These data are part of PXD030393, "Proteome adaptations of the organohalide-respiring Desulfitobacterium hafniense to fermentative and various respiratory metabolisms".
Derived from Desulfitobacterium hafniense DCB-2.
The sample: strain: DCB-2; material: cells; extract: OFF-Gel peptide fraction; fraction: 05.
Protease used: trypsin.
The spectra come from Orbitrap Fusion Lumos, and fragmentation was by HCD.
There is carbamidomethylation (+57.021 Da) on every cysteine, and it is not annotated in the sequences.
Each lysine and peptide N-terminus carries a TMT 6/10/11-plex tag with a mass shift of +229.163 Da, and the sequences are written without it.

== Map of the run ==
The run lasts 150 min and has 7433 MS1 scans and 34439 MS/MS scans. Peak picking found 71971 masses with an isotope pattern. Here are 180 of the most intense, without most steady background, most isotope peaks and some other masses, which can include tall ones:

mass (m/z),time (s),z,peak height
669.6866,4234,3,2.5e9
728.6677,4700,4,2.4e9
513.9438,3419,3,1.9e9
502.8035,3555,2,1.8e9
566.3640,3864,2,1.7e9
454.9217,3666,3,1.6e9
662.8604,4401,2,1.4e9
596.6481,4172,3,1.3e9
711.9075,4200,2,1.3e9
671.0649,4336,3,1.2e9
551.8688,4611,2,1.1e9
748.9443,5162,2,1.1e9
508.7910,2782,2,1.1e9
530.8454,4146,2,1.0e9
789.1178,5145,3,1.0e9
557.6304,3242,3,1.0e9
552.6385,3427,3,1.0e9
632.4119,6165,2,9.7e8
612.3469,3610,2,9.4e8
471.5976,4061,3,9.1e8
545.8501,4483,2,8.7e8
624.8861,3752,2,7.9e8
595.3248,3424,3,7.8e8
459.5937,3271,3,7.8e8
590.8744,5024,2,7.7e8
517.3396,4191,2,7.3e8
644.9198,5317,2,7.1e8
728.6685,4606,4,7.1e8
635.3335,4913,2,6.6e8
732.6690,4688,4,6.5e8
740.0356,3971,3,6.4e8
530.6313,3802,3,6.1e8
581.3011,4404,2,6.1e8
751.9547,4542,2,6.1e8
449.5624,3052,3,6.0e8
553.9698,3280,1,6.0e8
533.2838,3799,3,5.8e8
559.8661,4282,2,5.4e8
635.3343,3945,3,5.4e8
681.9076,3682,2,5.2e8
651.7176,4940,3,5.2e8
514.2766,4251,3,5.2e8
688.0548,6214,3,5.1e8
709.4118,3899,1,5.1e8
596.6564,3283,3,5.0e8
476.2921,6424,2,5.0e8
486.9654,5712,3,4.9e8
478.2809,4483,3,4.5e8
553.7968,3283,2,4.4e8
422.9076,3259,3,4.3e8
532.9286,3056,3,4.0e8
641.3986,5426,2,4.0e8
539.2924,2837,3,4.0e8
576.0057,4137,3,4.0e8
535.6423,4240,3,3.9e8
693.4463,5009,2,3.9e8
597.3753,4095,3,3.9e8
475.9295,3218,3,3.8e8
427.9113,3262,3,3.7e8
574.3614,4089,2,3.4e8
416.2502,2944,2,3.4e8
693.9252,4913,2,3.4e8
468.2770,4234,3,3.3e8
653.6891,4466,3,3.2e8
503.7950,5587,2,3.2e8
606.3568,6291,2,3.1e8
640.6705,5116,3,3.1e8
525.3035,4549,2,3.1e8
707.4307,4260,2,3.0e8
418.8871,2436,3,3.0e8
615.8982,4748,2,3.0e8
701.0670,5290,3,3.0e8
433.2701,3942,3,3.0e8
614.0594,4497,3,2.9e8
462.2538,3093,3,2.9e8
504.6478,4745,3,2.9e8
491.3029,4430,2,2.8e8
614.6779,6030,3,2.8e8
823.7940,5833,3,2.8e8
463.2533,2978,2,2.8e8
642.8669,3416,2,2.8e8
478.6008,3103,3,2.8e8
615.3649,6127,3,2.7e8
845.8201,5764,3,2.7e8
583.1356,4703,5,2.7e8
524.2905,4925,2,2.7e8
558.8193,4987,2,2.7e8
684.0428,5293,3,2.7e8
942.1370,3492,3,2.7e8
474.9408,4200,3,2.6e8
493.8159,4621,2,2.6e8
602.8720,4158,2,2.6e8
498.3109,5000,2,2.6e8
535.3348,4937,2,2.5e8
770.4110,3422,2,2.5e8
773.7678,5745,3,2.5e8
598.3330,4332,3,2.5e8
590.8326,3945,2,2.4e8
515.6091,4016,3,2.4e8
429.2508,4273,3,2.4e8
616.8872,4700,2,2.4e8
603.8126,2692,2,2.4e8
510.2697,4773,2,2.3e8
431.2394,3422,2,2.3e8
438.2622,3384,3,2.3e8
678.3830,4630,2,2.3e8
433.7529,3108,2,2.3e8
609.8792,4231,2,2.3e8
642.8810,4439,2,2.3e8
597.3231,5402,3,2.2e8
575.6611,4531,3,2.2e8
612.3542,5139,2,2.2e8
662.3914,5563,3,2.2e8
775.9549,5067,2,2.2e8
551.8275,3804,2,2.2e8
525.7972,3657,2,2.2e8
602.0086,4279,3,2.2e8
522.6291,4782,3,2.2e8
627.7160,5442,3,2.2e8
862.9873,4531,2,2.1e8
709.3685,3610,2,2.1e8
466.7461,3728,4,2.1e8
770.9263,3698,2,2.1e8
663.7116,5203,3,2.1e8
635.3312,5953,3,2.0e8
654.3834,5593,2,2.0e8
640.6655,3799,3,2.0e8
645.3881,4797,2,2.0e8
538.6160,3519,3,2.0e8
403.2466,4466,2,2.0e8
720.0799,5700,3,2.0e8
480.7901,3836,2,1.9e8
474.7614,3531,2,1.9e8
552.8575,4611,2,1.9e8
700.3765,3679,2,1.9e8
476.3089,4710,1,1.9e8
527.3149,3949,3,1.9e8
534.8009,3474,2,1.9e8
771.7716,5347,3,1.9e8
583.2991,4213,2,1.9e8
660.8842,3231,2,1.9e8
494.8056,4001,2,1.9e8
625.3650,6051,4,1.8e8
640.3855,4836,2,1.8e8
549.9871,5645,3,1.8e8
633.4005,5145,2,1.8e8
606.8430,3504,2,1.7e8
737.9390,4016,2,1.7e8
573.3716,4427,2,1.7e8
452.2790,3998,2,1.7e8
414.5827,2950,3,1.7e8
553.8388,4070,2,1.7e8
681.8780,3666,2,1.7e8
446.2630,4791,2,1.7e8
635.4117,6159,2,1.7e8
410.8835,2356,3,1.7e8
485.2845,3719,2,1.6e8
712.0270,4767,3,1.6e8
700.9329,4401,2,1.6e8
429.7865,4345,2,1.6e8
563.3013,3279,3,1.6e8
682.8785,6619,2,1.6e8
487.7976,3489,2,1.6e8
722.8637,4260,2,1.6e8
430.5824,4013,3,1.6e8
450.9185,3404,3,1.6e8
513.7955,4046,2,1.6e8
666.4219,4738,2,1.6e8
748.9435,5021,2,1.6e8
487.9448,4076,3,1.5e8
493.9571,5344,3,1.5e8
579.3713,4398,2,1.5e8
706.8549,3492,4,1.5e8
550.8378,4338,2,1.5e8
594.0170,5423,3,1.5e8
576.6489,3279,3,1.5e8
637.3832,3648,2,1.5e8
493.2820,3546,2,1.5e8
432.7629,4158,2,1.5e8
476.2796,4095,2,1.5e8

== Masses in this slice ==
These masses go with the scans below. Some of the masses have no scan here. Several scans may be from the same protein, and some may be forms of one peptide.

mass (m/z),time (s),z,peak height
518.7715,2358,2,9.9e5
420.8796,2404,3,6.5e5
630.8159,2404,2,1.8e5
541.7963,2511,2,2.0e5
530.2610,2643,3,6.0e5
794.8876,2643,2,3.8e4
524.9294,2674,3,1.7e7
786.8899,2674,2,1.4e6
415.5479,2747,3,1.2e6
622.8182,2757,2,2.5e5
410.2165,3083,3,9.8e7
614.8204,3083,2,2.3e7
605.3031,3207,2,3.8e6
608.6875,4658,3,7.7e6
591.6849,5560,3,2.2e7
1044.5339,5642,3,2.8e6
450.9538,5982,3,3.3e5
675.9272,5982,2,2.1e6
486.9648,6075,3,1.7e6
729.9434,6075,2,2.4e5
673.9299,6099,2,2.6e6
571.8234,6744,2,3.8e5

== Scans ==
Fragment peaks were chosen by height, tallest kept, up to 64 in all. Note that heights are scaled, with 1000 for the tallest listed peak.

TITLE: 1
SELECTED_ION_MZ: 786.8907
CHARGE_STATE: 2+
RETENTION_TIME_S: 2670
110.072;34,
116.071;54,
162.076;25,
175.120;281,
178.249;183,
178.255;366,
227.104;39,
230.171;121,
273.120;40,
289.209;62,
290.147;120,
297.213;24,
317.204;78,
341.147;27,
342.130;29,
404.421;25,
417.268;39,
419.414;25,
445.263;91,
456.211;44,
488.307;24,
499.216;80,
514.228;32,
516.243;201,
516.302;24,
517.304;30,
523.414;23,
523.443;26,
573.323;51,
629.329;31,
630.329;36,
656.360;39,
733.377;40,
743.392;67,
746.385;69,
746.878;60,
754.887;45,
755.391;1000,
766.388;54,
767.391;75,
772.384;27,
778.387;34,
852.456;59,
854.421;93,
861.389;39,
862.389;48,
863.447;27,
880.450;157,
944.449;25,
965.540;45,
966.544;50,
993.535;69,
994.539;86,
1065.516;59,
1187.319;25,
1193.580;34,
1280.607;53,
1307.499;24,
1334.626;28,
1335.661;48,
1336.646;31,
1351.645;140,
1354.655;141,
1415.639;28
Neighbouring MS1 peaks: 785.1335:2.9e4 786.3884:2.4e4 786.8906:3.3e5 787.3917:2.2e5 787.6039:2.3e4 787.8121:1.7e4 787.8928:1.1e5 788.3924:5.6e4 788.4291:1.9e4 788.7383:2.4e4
Fragment matches:
m/z 110.072: immonium H
m/z 175.120: y1
m/z 230.171: tag ion
m/z 273.120: y2-NH3
m/z 289.209: a1
m/z 290.147: y2
m/z 317.204: b1
m/z 342.130: internal PED
m/z 417.268: a2
m/z 445.263: b2
m/z 488.307: a3
m/z 499.216: y4-NH3
m/z 516.243: y4
m/z 516.302: b3
m/z 573.323: b4
m/z 629.329: y5
m/z 656.360: b5-CH4SO
m/z 743.392: b6-CH4SO
m/z 754.887: precursor-CH4SO^2+
m/z 766.388: y6
m/z 880.450: b7-CH4SO
m/z 944.449: b7
m/z 993.535: b8-CH4SO
m/z 994.539: b8-CH4SO iso1
Peptide matches:
1. SQAGM[Oxidation]SHIPEDR [0.99]

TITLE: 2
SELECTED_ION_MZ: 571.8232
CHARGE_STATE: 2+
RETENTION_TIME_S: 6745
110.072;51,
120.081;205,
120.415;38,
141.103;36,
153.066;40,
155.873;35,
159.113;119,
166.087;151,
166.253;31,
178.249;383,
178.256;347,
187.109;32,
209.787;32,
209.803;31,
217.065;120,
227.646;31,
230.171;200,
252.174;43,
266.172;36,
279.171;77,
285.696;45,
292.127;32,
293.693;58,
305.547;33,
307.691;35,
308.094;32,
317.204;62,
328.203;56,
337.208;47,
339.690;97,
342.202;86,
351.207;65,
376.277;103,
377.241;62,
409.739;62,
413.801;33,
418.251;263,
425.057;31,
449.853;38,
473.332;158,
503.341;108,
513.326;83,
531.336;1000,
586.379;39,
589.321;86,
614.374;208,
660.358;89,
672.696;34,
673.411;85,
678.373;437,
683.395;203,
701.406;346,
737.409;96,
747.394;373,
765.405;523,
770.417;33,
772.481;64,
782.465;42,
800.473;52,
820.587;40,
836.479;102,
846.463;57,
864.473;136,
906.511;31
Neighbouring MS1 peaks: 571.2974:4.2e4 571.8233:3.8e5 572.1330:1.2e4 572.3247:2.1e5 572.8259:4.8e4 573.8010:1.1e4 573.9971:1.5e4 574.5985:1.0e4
Fragment matches:
m/z 120.081: immonium F
m/z 159.113: internal SV-CO
m/z 166.087: y1
m/z 187.109: internal SV
m/z 230.171: tag ion
m/z 279.171: y2
m/z 317.204: b1
m/z 418.251: b2
m/z 503.341: a3
m/z 513.326: b3-H2O
m/z 531.336: b3
m/z 614.374: b4-CH4SO
m/z 660.358: b4-H2O
m/z 678.373: b4
m/z 701.406: b5-CH4SO
m/z 737.409: a5
m/z 747.394: b5-H2O
m/z 765.405: b5
m/z 800.473: b6-CH4SO
m/z 836.479: a6
m/z 846.463: b6-H2O
m/z 864.473: b6
Peptide matches:
1. STLM[Oxidation]SVLF [0.99]

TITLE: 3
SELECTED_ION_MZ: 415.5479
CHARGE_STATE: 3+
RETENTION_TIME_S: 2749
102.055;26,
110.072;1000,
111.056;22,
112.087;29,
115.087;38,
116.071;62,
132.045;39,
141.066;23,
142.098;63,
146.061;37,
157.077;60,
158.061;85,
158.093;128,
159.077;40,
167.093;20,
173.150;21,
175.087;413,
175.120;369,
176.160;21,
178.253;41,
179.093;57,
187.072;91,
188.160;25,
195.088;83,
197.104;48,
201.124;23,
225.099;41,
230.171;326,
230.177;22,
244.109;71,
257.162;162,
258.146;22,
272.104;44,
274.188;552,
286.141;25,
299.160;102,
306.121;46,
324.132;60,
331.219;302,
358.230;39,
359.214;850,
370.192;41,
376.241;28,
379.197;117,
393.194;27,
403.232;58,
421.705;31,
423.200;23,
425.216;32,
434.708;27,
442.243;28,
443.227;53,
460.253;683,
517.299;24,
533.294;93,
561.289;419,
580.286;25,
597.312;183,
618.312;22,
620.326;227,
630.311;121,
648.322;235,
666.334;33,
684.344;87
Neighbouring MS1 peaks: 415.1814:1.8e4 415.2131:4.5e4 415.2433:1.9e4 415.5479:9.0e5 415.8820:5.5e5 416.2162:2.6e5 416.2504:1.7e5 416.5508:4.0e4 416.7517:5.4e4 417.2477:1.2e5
Fragment matches:
m/z 102.055: immonium E
m/z 110.072: immonium H
m/z 112.087: immonium R-NH3
m/z 158.093: y1-NH3
m/z 159.077: internal GE-CO
m/z 167.093: internal HG-CO
m/z 175.120: y1
m/z 187.072: internal GE
m/z 195.088: internal HG
m/z 197.104: internal SH-CO
m/z 225.099: internal SH
m/z 230.171: tag ion
m/z 257.162: y2-NH3
m/z 274.188: y2
m/z 286.141: internal GEV
m/z 299.160: y5^2+
m/z 306.121: internal HGE-H2O
m/z 324.132: internal HGE
m/z 331.219: a1
m/z 359.214: b1
m/z 393.194: b4^2+
m/z 403.232: y3
m/z 421.705: b5^2+
m/z 423.200: internal HGEV
m/z 434.708: y7-H2O^2+
m/z 442.243: y4-H2O
m/z 443.227: y4-NH3
m/z 460.253: y4
m/z 533.294: a2
m/z 561.289: b2
m/z 580.286: y5-NH3
m/z 597.312: y5
m/z 620.326: a3
m/z 630.311: b3-H2O
m/z 648.322: b3
m/z 666.334: y6-H2O
m/z 684.344: y6
Peptide matches:
1. EW[Oxidation]SHGEVR [0.90]

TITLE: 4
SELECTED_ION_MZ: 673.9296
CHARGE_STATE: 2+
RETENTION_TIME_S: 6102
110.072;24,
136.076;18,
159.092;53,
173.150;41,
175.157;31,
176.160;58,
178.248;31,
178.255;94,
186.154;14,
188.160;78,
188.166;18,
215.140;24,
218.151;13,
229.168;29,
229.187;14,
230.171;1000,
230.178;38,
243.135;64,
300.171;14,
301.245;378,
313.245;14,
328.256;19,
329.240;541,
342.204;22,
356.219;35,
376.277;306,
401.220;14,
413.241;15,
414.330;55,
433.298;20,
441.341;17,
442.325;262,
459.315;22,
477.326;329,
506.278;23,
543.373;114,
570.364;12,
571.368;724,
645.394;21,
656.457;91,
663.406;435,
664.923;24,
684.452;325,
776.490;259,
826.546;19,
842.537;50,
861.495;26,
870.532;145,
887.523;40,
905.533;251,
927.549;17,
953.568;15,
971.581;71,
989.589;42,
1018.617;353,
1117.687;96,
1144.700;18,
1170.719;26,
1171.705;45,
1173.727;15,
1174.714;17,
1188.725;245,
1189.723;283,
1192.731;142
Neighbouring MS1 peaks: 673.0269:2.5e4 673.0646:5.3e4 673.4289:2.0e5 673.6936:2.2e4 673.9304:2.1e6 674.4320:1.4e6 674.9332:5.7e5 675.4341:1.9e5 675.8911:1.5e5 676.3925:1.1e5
Fragment matches:
m/z 159.092: immonium W
m/z 215.140: internal IE-CO
m/z 230.171: tag ion
m/z 243.135: internal IE
m/z 300.171: internal IW
m/z 301.245: a1
m/z 329.240: b1
m/z 356.219: internal IEI
m/z 376.277: y1
m/z 401.220: internal IWT
m/z 414.330: a2
m/z 442.325: b2
m/z 459.315: y2-H2O
m/z 477.326: y2
m/z 543.373: a3
m/z 571.368: b3
m/z 645.394: y3-H2O
m/z 656.457: a4
m/z 663.406: y3
m/z 664.923: precursor-H2O^2+
m/z 684.452: b4
m/z 776.490: y4
m/z 842.537: a5
m/z 870.532: b5
m/z 887.523: y5-H2O
m/z 905.533: y5
m/z 953.568: b6-H2O
m/z 971.581: b6
m/z 1018.617: y6
Peptide matches:
1. VIEIWTK [0.99]

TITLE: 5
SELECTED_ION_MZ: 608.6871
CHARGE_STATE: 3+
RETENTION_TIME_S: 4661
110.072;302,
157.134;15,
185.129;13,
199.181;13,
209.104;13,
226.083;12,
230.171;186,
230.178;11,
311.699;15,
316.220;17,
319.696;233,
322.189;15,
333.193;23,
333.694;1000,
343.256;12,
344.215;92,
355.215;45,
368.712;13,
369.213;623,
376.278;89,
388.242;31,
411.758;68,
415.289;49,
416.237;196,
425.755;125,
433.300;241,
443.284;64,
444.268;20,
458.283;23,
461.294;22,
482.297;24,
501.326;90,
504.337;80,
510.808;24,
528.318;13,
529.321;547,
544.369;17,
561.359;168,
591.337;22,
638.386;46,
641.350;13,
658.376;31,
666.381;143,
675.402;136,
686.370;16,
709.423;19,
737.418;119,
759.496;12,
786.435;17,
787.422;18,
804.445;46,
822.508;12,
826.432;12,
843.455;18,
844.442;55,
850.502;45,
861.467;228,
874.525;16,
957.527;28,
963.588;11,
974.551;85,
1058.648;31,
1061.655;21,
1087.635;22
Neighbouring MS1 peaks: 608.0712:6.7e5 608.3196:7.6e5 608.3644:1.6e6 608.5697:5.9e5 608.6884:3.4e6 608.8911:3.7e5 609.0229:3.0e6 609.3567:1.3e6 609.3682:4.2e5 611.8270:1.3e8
Fragment matches:
m/z 110.072: immonium H
m/z 157.134: internal AL-CO
m/z 185.129: internal AL
m/z 209.104: internal HA
m/z 230.171: tag ion
m/z 322.189: internal IHA
m/z 333.694: b4^2+
m/z 369.213: b5^2+
m/z 376.278: y1
m/z 388.242: a2
m/z 415.289: y2-H2O
m/z 416.237: b2
m/z 425.755: b6^2+
m/z 433.300: y2
m/z 482.297: b7^2+
m/z 501.326: a3
m/z 504.337: y3
m/z 510.808: b8^2+
m/z 529.321: b3
m/z 561.359: y4
m/z 638.386: a4
m/z 658.376: y5-NH3
m/z 666.381: b4
m/z 675.402: y5
m/z 709.423: a5
m/z 737.418: b5
m/z 786.435: y6-H2O
m/z 787.422: y6-NH3
m/z 804.445: y6
m/z 822.508: a6
m/z 843.455: y7-H2O
m/z 844.442: y7-NH3
m/z 850.502: b6
m/z 861.467: y7
m/z 957.527: y8-NH3
m/z 963.588: b7
m/z 974.551: y8
m/z 1087.635: y9
Peptide matches:
1. GEIHALLGENGAGK [0.99]

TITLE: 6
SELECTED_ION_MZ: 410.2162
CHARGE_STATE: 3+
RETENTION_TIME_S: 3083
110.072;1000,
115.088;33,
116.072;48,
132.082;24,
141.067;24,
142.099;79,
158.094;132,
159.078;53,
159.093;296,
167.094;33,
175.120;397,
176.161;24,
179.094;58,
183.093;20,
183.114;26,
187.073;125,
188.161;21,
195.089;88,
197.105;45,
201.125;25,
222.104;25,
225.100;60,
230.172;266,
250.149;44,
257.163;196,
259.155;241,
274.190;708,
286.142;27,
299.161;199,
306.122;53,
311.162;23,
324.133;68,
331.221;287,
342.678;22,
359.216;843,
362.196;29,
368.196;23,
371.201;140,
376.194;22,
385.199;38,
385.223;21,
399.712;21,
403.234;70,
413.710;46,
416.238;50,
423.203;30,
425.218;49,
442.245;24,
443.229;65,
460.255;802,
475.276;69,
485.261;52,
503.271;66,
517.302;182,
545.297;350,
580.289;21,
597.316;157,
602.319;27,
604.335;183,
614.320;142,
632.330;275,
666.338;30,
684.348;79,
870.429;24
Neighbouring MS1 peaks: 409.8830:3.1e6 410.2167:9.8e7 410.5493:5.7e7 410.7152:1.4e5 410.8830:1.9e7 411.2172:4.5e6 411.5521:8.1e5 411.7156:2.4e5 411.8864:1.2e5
Compared with scan 3, this peptide measures about 16.00 Da lighter. The peaks in common include scan 3's b1, y1, y2, y3, y4, y5, y5^2+ and y6. Moved by the same mass, divided by the ion's charge: that scan's b2 to 545.297, b3 to 632.330, b4^2+ to 385.199, b5^2+ to 413.710.
Fragment matches:
m/z 110.072: immonium H
m/z 158.094: y1-NH3
m/z 159.078: internal GE-CO
m/z 159.093: immonium W
m/z 167.094: internal HG-CO
m/z 175.120: y1
m/z 187.073: internal GE
m/z 195.089: internal HG
m/z 197.105: internal SH-CO
m/z 225.100: internal SH
m/z 230.172: tag ion
m/z 257.163: y2-NH3
m/z 274.190: y2
m/z 286.142: internal GEV
m/z 299.161: y5^2+
m/z 306.122: internal HGE-H2O
m/z 324.133: internal HGE
m/z 331.221: a1
m/z 342.678: y6^2+
m/z 359.216: b1
m/z 376.194: b4-H2O^2+
m/z 385.199: b4^2+
m/z 385.223: y3-H2O
m/z 403.234: y3
m/z 413.710: b5^2+
m/z 423.203: internal HGEV
m/z 442.245: y4-H2O
m/z 443.229: y4-NH3
m/z 460.255: y4
m/z 517.302: a2
m/z 545.297: b2
m/z 580.289: y5-NH3
m/z 597.316: y5
m/z 604.335: a3
m/z 614.320: b3-H2O
m/z 632.330: b3
m/z 666.338: y6-H2O
m/z 684.348: y6
m/z 870.429: y7
Peptide matches:
1. EWSHGEVR [0.99]

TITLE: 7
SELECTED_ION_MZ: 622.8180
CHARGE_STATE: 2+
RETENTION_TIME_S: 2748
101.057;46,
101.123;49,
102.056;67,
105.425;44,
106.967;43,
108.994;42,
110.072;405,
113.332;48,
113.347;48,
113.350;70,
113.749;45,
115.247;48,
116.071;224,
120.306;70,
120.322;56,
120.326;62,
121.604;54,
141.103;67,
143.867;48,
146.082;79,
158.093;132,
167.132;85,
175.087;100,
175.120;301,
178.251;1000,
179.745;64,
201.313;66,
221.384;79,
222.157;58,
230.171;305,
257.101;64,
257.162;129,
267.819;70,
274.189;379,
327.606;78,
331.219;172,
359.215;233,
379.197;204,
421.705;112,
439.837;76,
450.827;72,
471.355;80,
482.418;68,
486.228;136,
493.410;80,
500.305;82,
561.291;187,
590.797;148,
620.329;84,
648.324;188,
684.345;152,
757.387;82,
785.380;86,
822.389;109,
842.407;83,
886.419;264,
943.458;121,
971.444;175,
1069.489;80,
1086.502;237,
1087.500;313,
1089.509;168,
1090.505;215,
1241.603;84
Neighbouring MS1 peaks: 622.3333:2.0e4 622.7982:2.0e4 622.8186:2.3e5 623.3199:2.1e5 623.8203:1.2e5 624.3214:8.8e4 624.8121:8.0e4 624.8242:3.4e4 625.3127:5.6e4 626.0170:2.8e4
Same neutral mass as scan 3, in a different charge state and at about the same time. The peaks in common include scan 3's b1, b2, b3, b5^2+, y1, y2 and y6.
Fragment matches:
m/z 102.056: immonium E
m/z 110.072: immonium H
m/z 158.093: y1-NH3
m/z 175.120: y1
m/z 230.171: tag ion
m/z 257.162: y2-NH3
m/z 274.189: y2
m/z 331.219: a1
m/z 359.215: b1
m/z 421.705: b5^2+
m/z 486.228: b6^2+
m/z 561.291: b2
m/z 620.329: a3
m/z 648.324: b3
m/z 684.345: y6
m/z 757.387: a4
m/z 785.380: b4
m/z 842.407: b5
m/z 886.419: y7
m/z 943.458: a6
m/z 971.444: b6
Peptide matches:
1. EW[Oxidation]SHGEVR [0.90]

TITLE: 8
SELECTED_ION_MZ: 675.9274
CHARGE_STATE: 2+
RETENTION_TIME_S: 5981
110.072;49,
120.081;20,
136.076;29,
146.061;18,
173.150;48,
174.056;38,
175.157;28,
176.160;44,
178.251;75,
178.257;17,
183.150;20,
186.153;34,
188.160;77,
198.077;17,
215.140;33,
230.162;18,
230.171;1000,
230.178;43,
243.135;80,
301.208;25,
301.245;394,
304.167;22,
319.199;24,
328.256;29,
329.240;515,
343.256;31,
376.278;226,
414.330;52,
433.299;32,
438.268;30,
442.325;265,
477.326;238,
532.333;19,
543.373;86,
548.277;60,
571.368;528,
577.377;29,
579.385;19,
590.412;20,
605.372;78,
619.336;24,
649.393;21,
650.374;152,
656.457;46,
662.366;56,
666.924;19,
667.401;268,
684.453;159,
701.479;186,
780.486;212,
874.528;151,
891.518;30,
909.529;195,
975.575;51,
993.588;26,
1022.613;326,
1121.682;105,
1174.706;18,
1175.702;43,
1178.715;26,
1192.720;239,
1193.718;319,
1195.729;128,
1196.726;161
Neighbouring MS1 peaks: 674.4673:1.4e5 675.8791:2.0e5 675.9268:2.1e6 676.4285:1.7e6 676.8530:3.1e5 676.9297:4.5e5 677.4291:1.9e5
Relative to scan 4, this peptide measures about 4.00 Da heavier. Shared peaks include scan 4's b1, b2, b3, b4, y1 and y2. Shifted by that mass: scan 4's b5 to 874.528, b6 to 975.575, y3 to 667.401, y4 to 780.486, y5 to 909.529.
Fragment matches:
m/z 215.140: internal IE-CO
m/z 230.171: tag ion
m/z 243.135: internal IE
m/z 301.245: a1
m/z 304.167: internal IW[Trp->Kynurenin]
m/z 329.240: b1
m/z 376.278: y1
m/z 414.330: a2
m/z 442.325: b2
m/z 477.326: y2
m/z 543.373: a3
m/z 571.368: b3
m/z 649.393: y3-H2O
m/z 650.374: y3-NH3
m/z 656.457: a4
m/z 666.924: precursor-H2O^2+
m/z 667.401: y3
m/z 684.453: b4
m/z 780.486: y4
m/z 874.528: b5
m/z 891.518: y5-H2O
m/z 909.529: y5
m/z 975.575: b6
m/z 1022.613: y6
Peptide matches:
1. VIEIW[Trp->Kynurenin]TK [0.90]

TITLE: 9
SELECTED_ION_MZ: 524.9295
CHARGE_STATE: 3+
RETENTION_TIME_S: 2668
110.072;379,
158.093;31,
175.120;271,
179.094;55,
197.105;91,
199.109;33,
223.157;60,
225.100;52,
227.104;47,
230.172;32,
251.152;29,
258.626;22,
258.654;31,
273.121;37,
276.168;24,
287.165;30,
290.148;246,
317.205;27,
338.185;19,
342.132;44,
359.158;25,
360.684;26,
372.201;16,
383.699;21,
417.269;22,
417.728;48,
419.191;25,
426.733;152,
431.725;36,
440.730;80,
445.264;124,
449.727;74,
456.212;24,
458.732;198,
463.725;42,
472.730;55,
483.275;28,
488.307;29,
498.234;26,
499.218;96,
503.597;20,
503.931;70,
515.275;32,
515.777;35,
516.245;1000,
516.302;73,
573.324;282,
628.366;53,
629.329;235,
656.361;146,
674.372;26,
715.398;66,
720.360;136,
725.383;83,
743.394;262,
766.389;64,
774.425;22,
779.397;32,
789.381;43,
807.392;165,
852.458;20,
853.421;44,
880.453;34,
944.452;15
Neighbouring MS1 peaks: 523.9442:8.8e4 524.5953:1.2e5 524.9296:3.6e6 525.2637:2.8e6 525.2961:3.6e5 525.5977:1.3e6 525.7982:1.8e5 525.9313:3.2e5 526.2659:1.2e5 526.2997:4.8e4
Same neutral mass as scan 1, at another charge and at about the same time. The peaks in common include scan 1's b3, b4, b7, y1, y2, y4, y5 and y6.
Fragment matches:
m/z 110.072: immonium H
m/z 158.093: y1-NH3
m/z 175.120: y1
m/z 197.105: internal SH-CO
m/z 199.109: internal PE-CO
m/z 223.157: internal HI-CO
m/z 225.100: internal SH
m/z 227.104: internal PE
m/z 230.172: tag ion
m/z 251.152: internal HI
m/z 258.626: y4^2+
m/z 273.121: y2-NH3
m/z 290.148: y2
m/z 317.205: b1
m/z 338.185: internal SHI
m/z 342.132: internal PED
m/z 383.699: y6^2+
m/z 417.269: a2
m/z 419.191: y3
m/z 445.264: b2
m/z 463.725: b7-H2O^2+
m/z 472.730: b7^2+
m/z 488.307: a3
m/z 498.234: y4-H2O
m/z 499.218: y4-NH3
m/z 503.597: precursor-CH4SO^3+
m/z 516.245: y4
m/z 516.302: b3
m/z 573.324: b4
m/z 629.329: y5
m/z 656.361: b5-CH4SO
m/z 720.360: b5
m/z 743.394: b6-CH4SO
m/z 766.389: y6
m/z 779.397: a6
m/z 789.381: b6-H2O
m/z 807.392: b6
m/z 853.421: y7
m/z 880.453: b7-CH4SO
m/z 944.452: b7
Peptide matches:
1. SQAGM[Oxidation]SHIPEDR [0.99]

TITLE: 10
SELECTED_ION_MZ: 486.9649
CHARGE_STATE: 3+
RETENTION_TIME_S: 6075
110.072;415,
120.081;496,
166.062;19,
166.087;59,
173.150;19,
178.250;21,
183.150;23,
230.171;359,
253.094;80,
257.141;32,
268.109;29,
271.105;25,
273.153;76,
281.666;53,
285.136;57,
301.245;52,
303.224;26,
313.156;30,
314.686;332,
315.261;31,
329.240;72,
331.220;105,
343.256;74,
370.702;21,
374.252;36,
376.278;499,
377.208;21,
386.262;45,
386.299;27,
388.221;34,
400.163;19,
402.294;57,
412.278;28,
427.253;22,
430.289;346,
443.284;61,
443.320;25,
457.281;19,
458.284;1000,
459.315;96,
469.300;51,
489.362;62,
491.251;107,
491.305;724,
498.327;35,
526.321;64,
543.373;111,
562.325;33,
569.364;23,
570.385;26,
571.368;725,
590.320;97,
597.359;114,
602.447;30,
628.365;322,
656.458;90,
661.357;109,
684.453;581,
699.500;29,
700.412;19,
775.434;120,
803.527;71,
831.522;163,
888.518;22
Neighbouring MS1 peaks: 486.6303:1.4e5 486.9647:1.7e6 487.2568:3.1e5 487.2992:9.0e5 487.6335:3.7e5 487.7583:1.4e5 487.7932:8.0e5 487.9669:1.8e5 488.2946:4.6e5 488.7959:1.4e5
Fragment matches:
m/z 110.072: immonium H
m/z 120.081: immonium F
m/z 230.171: tag ion
m/z 253.094: internal HD
m/z 257.141: internal FH-CO
m/z 285.136: internal FH
m/z 314.686: y3^2+
m/z 315.261: a1
m/z 343.256: b1
m/z 376.278: y1
m/z 388.221: y4^2+
m/z 400.163: internal FHD
m/z 430.289: a2
m/z 458.284: b2
m/z 491.305: y2
m/z 543.373: a3
m/z 571.368: b3
m/z 628.365: y3
m/z 656.458: a4
m/z 684.453: b4
m/z 775.434: y4
m/z 803.527: a5
m/z 831.522: b5
m/z 888.518: y5
Peptide matches:
1. LDILFHDK [0.99]

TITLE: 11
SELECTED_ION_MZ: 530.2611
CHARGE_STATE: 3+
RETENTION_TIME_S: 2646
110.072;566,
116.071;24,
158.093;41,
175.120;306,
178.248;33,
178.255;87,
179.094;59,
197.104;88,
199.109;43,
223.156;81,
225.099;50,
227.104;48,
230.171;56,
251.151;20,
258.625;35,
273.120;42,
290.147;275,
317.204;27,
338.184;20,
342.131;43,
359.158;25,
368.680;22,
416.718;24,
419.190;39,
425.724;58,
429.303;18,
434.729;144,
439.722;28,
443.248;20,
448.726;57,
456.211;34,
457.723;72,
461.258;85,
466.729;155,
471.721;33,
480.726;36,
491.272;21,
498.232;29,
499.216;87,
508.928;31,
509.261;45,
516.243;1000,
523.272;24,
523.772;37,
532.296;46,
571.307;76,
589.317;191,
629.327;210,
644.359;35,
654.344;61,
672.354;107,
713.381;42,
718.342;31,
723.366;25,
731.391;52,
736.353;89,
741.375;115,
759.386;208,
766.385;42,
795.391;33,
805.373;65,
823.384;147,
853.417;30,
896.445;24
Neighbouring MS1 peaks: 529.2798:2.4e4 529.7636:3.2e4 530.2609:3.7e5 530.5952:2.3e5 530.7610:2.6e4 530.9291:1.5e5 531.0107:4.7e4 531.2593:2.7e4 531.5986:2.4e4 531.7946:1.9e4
Relative to scan 1, this peptide measures about 15.99 Da heavier. Recurring here: scan 1's b1, y1, y2, y4, y5 and y6.
Fragment matches:
m/z 110.072: immonium H
m/z 158.093: y1-NH3
m/z 175.120: y1
m/z 197.104: internal SH-CO
m/z 199.109: internal PE-CO
m/z 223.156: internal HI-CO
m/z 225.099: internal SH
m/z 227.104: internal PE
m/z 230.171: tag ion
m/z 251.151: internal HI
m/z 258.625: y4^2+
m/z 273.120: y2-NH3
m/z 290.147: y2
m/z 317.204: b1
m/z 338.184: internal SHI
m/z 342.131: internal PED
m/z 419.190: y3
m/z 471.721: b7-H2O^2+
m/z 480.726: b7^2+
m/z 498.232: y4-H2O
m/z 499.216: y4-NH3
m/z 516.243: y4
m/z 629.327: y5
m/z 718.342: b5-H2O
m/z 736.353: b5
m/z 766.385: y6
m/z 795.391: a6
m/z 805.373: b6-H2O
m/z 823.384: b6
m/z 853.417: y7
Peptide matches:
1. SQAGM[Dioxidation]SHIPEDR [0.85]
2. anything else [0.15]

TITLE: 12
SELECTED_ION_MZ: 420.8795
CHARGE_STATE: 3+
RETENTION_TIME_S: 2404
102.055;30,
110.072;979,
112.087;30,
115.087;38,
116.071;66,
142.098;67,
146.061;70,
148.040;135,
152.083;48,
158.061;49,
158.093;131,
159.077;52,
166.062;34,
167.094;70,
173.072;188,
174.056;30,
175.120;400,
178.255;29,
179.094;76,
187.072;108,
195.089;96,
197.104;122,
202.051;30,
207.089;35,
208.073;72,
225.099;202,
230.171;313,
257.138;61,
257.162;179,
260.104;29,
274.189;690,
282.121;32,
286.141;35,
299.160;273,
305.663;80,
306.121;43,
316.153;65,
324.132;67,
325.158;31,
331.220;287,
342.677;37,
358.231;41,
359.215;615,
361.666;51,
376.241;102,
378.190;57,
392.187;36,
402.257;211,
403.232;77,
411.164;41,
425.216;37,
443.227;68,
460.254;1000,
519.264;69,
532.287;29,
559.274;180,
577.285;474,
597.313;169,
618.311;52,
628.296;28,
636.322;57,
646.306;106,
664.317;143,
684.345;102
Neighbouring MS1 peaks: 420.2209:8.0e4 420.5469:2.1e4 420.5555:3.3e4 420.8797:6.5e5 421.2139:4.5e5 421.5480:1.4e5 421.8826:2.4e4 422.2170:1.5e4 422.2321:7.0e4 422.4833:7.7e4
Against scan 6, this peptide measures about 31.99 Da heavier. Recurring here: scan 6's y1, y2, y3, y4, y5, y5^2+, y6 and y6^2+. Shifted by that mass: that scan's b2 to 577.285, b3 to 664.317.
Fragment matches:
m/z 102.055: immonium E
m/z 110.072: immonium H
m/z 112.087: immonium R-NH3
m/z 158.093: y1-NH3
m/z 159.077: internal GE-CO
m/z 167.094: internal HG-CO
m/z 175.120: y1
m/z 187.072: internal GE
m/z 195.089: internal HG
m/z 197.104: internal SH-CO
m/z 207.089: internal SH-H2O
m/z 225.099: internal SH
m/z 230.171: tag ion
m/z 257.162: y2-NH3
m/z 274.189: y2
m/z 282.121: internal SHG
m/z 286.141: internal GEV
m/z 299.160: y5^2+
m/z 306.121: internal HGE-H2O
m/z 324.132: internal HGE
m/z 331.220: a1
m/z 342.677: y6^2+
m/z 359.215: b1
m/z 392.187: b4-H2O^2+
m/z 403.232: y3
m/z 411.164: internal SHGE
m/z 443.227: y4-NH3
m/z 460.254: y4
m/z 559.274: b2-H2O
m/z 577.285: b2
m/z 597.313: y5
m/z 636.322: a3
m/z 646.306: b3-H2O
m/z 664.317: b3
m/z 684.345: y6
Peptide matches:
1. EW[Dioxidation]SHGEVR [0.90]

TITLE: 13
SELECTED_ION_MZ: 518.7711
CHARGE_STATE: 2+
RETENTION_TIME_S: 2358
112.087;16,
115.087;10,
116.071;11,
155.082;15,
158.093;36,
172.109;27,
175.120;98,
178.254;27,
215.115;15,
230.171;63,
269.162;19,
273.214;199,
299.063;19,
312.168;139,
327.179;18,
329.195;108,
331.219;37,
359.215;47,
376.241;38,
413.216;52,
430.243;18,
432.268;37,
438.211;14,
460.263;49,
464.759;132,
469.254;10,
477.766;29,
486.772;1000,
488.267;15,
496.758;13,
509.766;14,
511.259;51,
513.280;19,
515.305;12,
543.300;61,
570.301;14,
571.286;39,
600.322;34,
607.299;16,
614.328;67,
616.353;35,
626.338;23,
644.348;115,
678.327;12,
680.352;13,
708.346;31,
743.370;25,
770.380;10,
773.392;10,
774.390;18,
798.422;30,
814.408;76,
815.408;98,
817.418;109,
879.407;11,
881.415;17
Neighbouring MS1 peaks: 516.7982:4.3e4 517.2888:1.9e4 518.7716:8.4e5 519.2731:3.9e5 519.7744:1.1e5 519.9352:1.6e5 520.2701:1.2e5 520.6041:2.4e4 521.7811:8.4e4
Fragment matches:
m/z 112.087: immonium R-NH3
m/z 158.093: y1-NH3
m/z 175.120: y1
m/z 215.115: y2-NH3
m/z 230.171: tag ion
m/z 312.168: y3-NH3
m/z 329.195: y3
m/z 331.219: a1
m/z 359.215: b1
m/z 413.216: y4-NH3
m/z 430.243: y4
m/z 432.268: a2
m/z 460.263: b2
m/z 486.772: precursor-CH4SO^2+
m/z 509.766: precursor-H2O^2+
m/z 513.280: y5-CH4SO
m/z 543.300: b3-CH4SO
m/z 607.299: b3
m/z 614.328: y6-CH4SO
m/z 644.348: b4-CH4SO
m/z 678.327: y6
m/z 680.352: a4
m/z 708.346: b4
m/z 798.422: b6-CH4SO
Peptide matches:
1. ETM[Oxidation]TPGR [0.99]

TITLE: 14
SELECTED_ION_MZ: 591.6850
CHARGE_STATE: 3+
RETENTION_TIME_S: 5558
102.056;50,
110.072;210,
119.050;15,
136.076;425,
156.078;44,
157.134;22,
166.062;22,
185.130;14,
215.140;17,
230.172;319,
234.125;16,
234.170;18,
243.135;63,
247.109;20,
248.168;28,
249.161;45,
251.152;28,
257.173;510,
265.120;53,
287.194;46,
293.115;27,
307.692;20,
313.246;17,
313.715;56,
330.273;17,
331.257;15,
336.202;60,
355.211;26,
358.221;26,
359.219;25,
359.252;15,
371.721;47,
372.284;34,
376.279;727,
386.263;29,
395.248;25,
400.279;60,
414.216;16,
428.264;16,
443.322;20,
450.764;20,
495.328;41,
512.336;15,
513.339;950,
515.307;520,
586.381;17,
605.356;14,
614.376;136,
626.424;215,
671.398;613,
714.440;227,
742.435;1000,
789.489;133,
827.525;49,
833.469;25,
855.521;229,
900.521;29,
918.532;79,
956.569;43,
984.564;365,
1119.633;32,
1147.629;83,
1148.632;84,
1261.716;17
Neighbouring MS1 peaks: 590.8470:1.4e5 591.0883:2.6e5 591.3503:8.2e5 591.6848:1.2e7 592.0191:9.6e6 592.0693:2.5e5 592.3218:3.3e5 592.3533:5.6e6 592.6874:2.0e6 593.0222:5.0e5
Fragment matches:
m/z 102.056: immonium E
m/z 110.072: immonium H
m/z 136.076: immonium Y
m/z 157.134: internal AI-CO
m/z 185.130: internal AI
m/z 215.140: internal IE-CO
m/z 230.172: tag ion
m/z 243.135: internal IE
m/z 251.152: internal IH
m/z 257.173: y2^2+
m/z 265.120: internal EY-CO
m/z 287.194: b1
m/z 293.115: internal EY
m/z 313.715: y3^2+
m/z 359.252: y1-NH3
m/z 372.284: a2
m/z 376.279: y1
m/z 395.248: y4^2+
m/z 400.279: b2
m/z 414.216: internal YIH
m/z 450.764: y5-H2O^2+
m/z 495.328: y2-H2O
m/z 513.339: y2
m/z 515.307: b3
m/z 586.381: a4
m/z 614.376: b4
m/z 626.424: y3
m/z 671.398: b5
m/z 714.440: a6
m/z 742.435: b6
m/z 789.489: y4
m/z 827.525: a7
m/z 855.521: b7
m/z 900.521: y5-H2O
m/z 918.532: y5
m/z 956.569: a8
m/z 984.564: b8
m/z 1119.633: a9
m/z 1147.629: b9
m/z 1148.632: b9 iso1
Peptide matches:
1. GLDVGAIEYIHK [0.99]

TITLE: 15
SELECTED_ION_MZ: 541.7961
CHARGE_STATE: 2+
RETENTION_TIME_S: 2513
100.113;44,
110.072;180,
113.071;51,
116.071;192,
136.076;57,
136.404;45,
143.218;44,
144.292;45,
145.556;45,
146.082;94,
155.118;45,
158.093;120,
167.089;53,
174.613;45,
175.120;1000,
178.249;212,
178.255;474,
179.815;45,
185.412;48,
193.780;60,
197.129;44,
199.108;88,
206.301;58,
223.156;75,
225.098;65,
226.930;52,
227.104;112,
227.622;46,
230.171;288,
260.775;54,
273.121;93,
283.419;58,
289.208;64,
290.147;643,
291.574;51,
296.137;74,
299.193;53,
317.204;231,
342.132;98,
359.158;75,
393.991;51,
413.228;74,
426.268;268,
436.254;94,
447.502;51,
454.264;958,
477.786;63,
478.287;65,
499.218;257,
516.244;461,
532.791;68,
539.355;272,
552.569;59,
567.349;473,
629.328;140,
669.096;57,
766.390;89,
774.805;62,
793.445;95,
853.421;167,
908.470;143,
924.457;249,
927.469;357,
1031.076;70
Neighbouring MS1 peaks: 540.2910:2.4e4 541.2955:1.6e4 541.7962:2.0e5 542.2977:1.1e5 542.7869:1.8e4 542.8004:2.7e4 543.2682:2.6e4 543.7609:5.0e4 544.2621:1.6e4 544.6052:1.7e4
Compared with scan 9, this peptide measures about 490.19 Da lighter. Shared peaks include that scan's b1, y1, y2, y4, y5 and y6. Shifted by that mass: scan 9's b7 to 454.264 (b2 here).
Fragment matches:
m/z 110.072: immonium H
m/z 158.093: y1-NH3
m/z 175.120: y1
m/z 199.108: internal PE-CO
m/z 227.104: internal PE
m/z 230.171: tag ion
m/z 273.121: y2-NH3
m/z 289.208: a1
m/z 290.147: y2
m/z 317.204: b1
m/z 342.132: internal PED
m/z 426.268: a2
m/z 436.254: b2-H2O
m/z 454.264: b2
m/z 499.218: y4-NH3
m/z 516.244: y4
m/z 532.791: precursor-H2O^2+
m/z 539.355: a3
m/z 567.349: b3
m/z 629.328: y5
m/z 766.390: y6
m/z 793.445: b5
m/z 908.470: b6
Peptide matches:
1. SHIPEDR [0.95]

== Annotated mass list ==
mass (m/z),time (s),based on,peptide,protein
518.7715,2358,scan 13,ETM[Oxidation]TPGR,ABC transporter related (B8FSS8)
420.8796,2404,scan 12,EW[Dioxidation]SHGEVR,rpoC
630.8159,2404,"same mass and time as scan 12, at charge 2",EW[Dioxidation]SHGEVR,rpoC
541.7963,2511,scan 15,SHIPEDR,ABC transporter related (B8FSS8)
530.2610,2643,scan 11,SQAGM[Dioxidation]SHIPEDR,ABC transporter related (B8FSS8)
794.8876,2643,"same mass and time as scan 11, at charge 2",SQAGM[Dioxidation]SHIPEDR,ABC transporter related (B8FSS8)
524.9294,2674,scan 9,SQAGM[Oxidation]SHIPEDR,ABC transporter related (B8FSS8)
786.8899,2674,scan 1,SQAGM[Oxidation]SHIPEDR,ABC transporter related (B8FSS8)
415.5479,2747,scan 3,EW[Oxidation]SHGEVR,rpoC
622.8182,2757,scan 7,EW[Oxidation]SHGEVR,rpoC
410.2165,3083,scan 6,EWSHGEVR,rpoC
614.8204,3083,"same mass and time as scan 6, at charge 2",EWSHGEVR,rpoC
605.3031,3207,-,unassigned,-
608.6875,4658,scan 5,GEIHALLGENGAGK,ABC transporter related (B8FSS8)
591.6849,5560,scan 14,GLDVGAIEYIHK,ABC transporter related (B8FSS8)
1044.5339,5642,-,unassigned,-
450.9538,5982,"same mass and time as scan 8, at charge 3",VIEIW[Trp->Kynurenin]TK,a variant or close relative of rpoC
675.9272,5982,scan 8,VIEIW[Trp->Kynurenin]TK,a variant or close relative of rpoC
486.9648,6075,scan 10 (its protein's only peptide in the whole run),LDILFHDK,DNA polymerase beta domain protein region (B8G1P1) (rests on one peptide)
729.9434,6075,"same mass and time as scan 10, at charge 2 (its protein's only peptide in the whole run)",LDILFHDK,DNA polymerase beta domain protein region (B8G1P1) (rests on one peptide)
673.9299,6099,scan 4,VIEIWTK,a variant or close relative of rpoC
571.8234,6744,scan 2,STLM[Oxidation]SVLF,ABC transporter related (B8FSS8)

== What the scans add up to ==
- Scans 1, 2, 5, 9, 11, 13, 14 and 15: 6 peptides of ABC transporter related (Dhaf_2258, B8FSS8). These scans cover residues 31-52, 249-255, 332-343 and 434-445 of its 514 residues.
- Scans 3, 4, 6, 7, 8 and 12: 2 peptides of DNA-directed RNA polymerase subunit beta' (rpoC, Q250N9) or of its close relatives.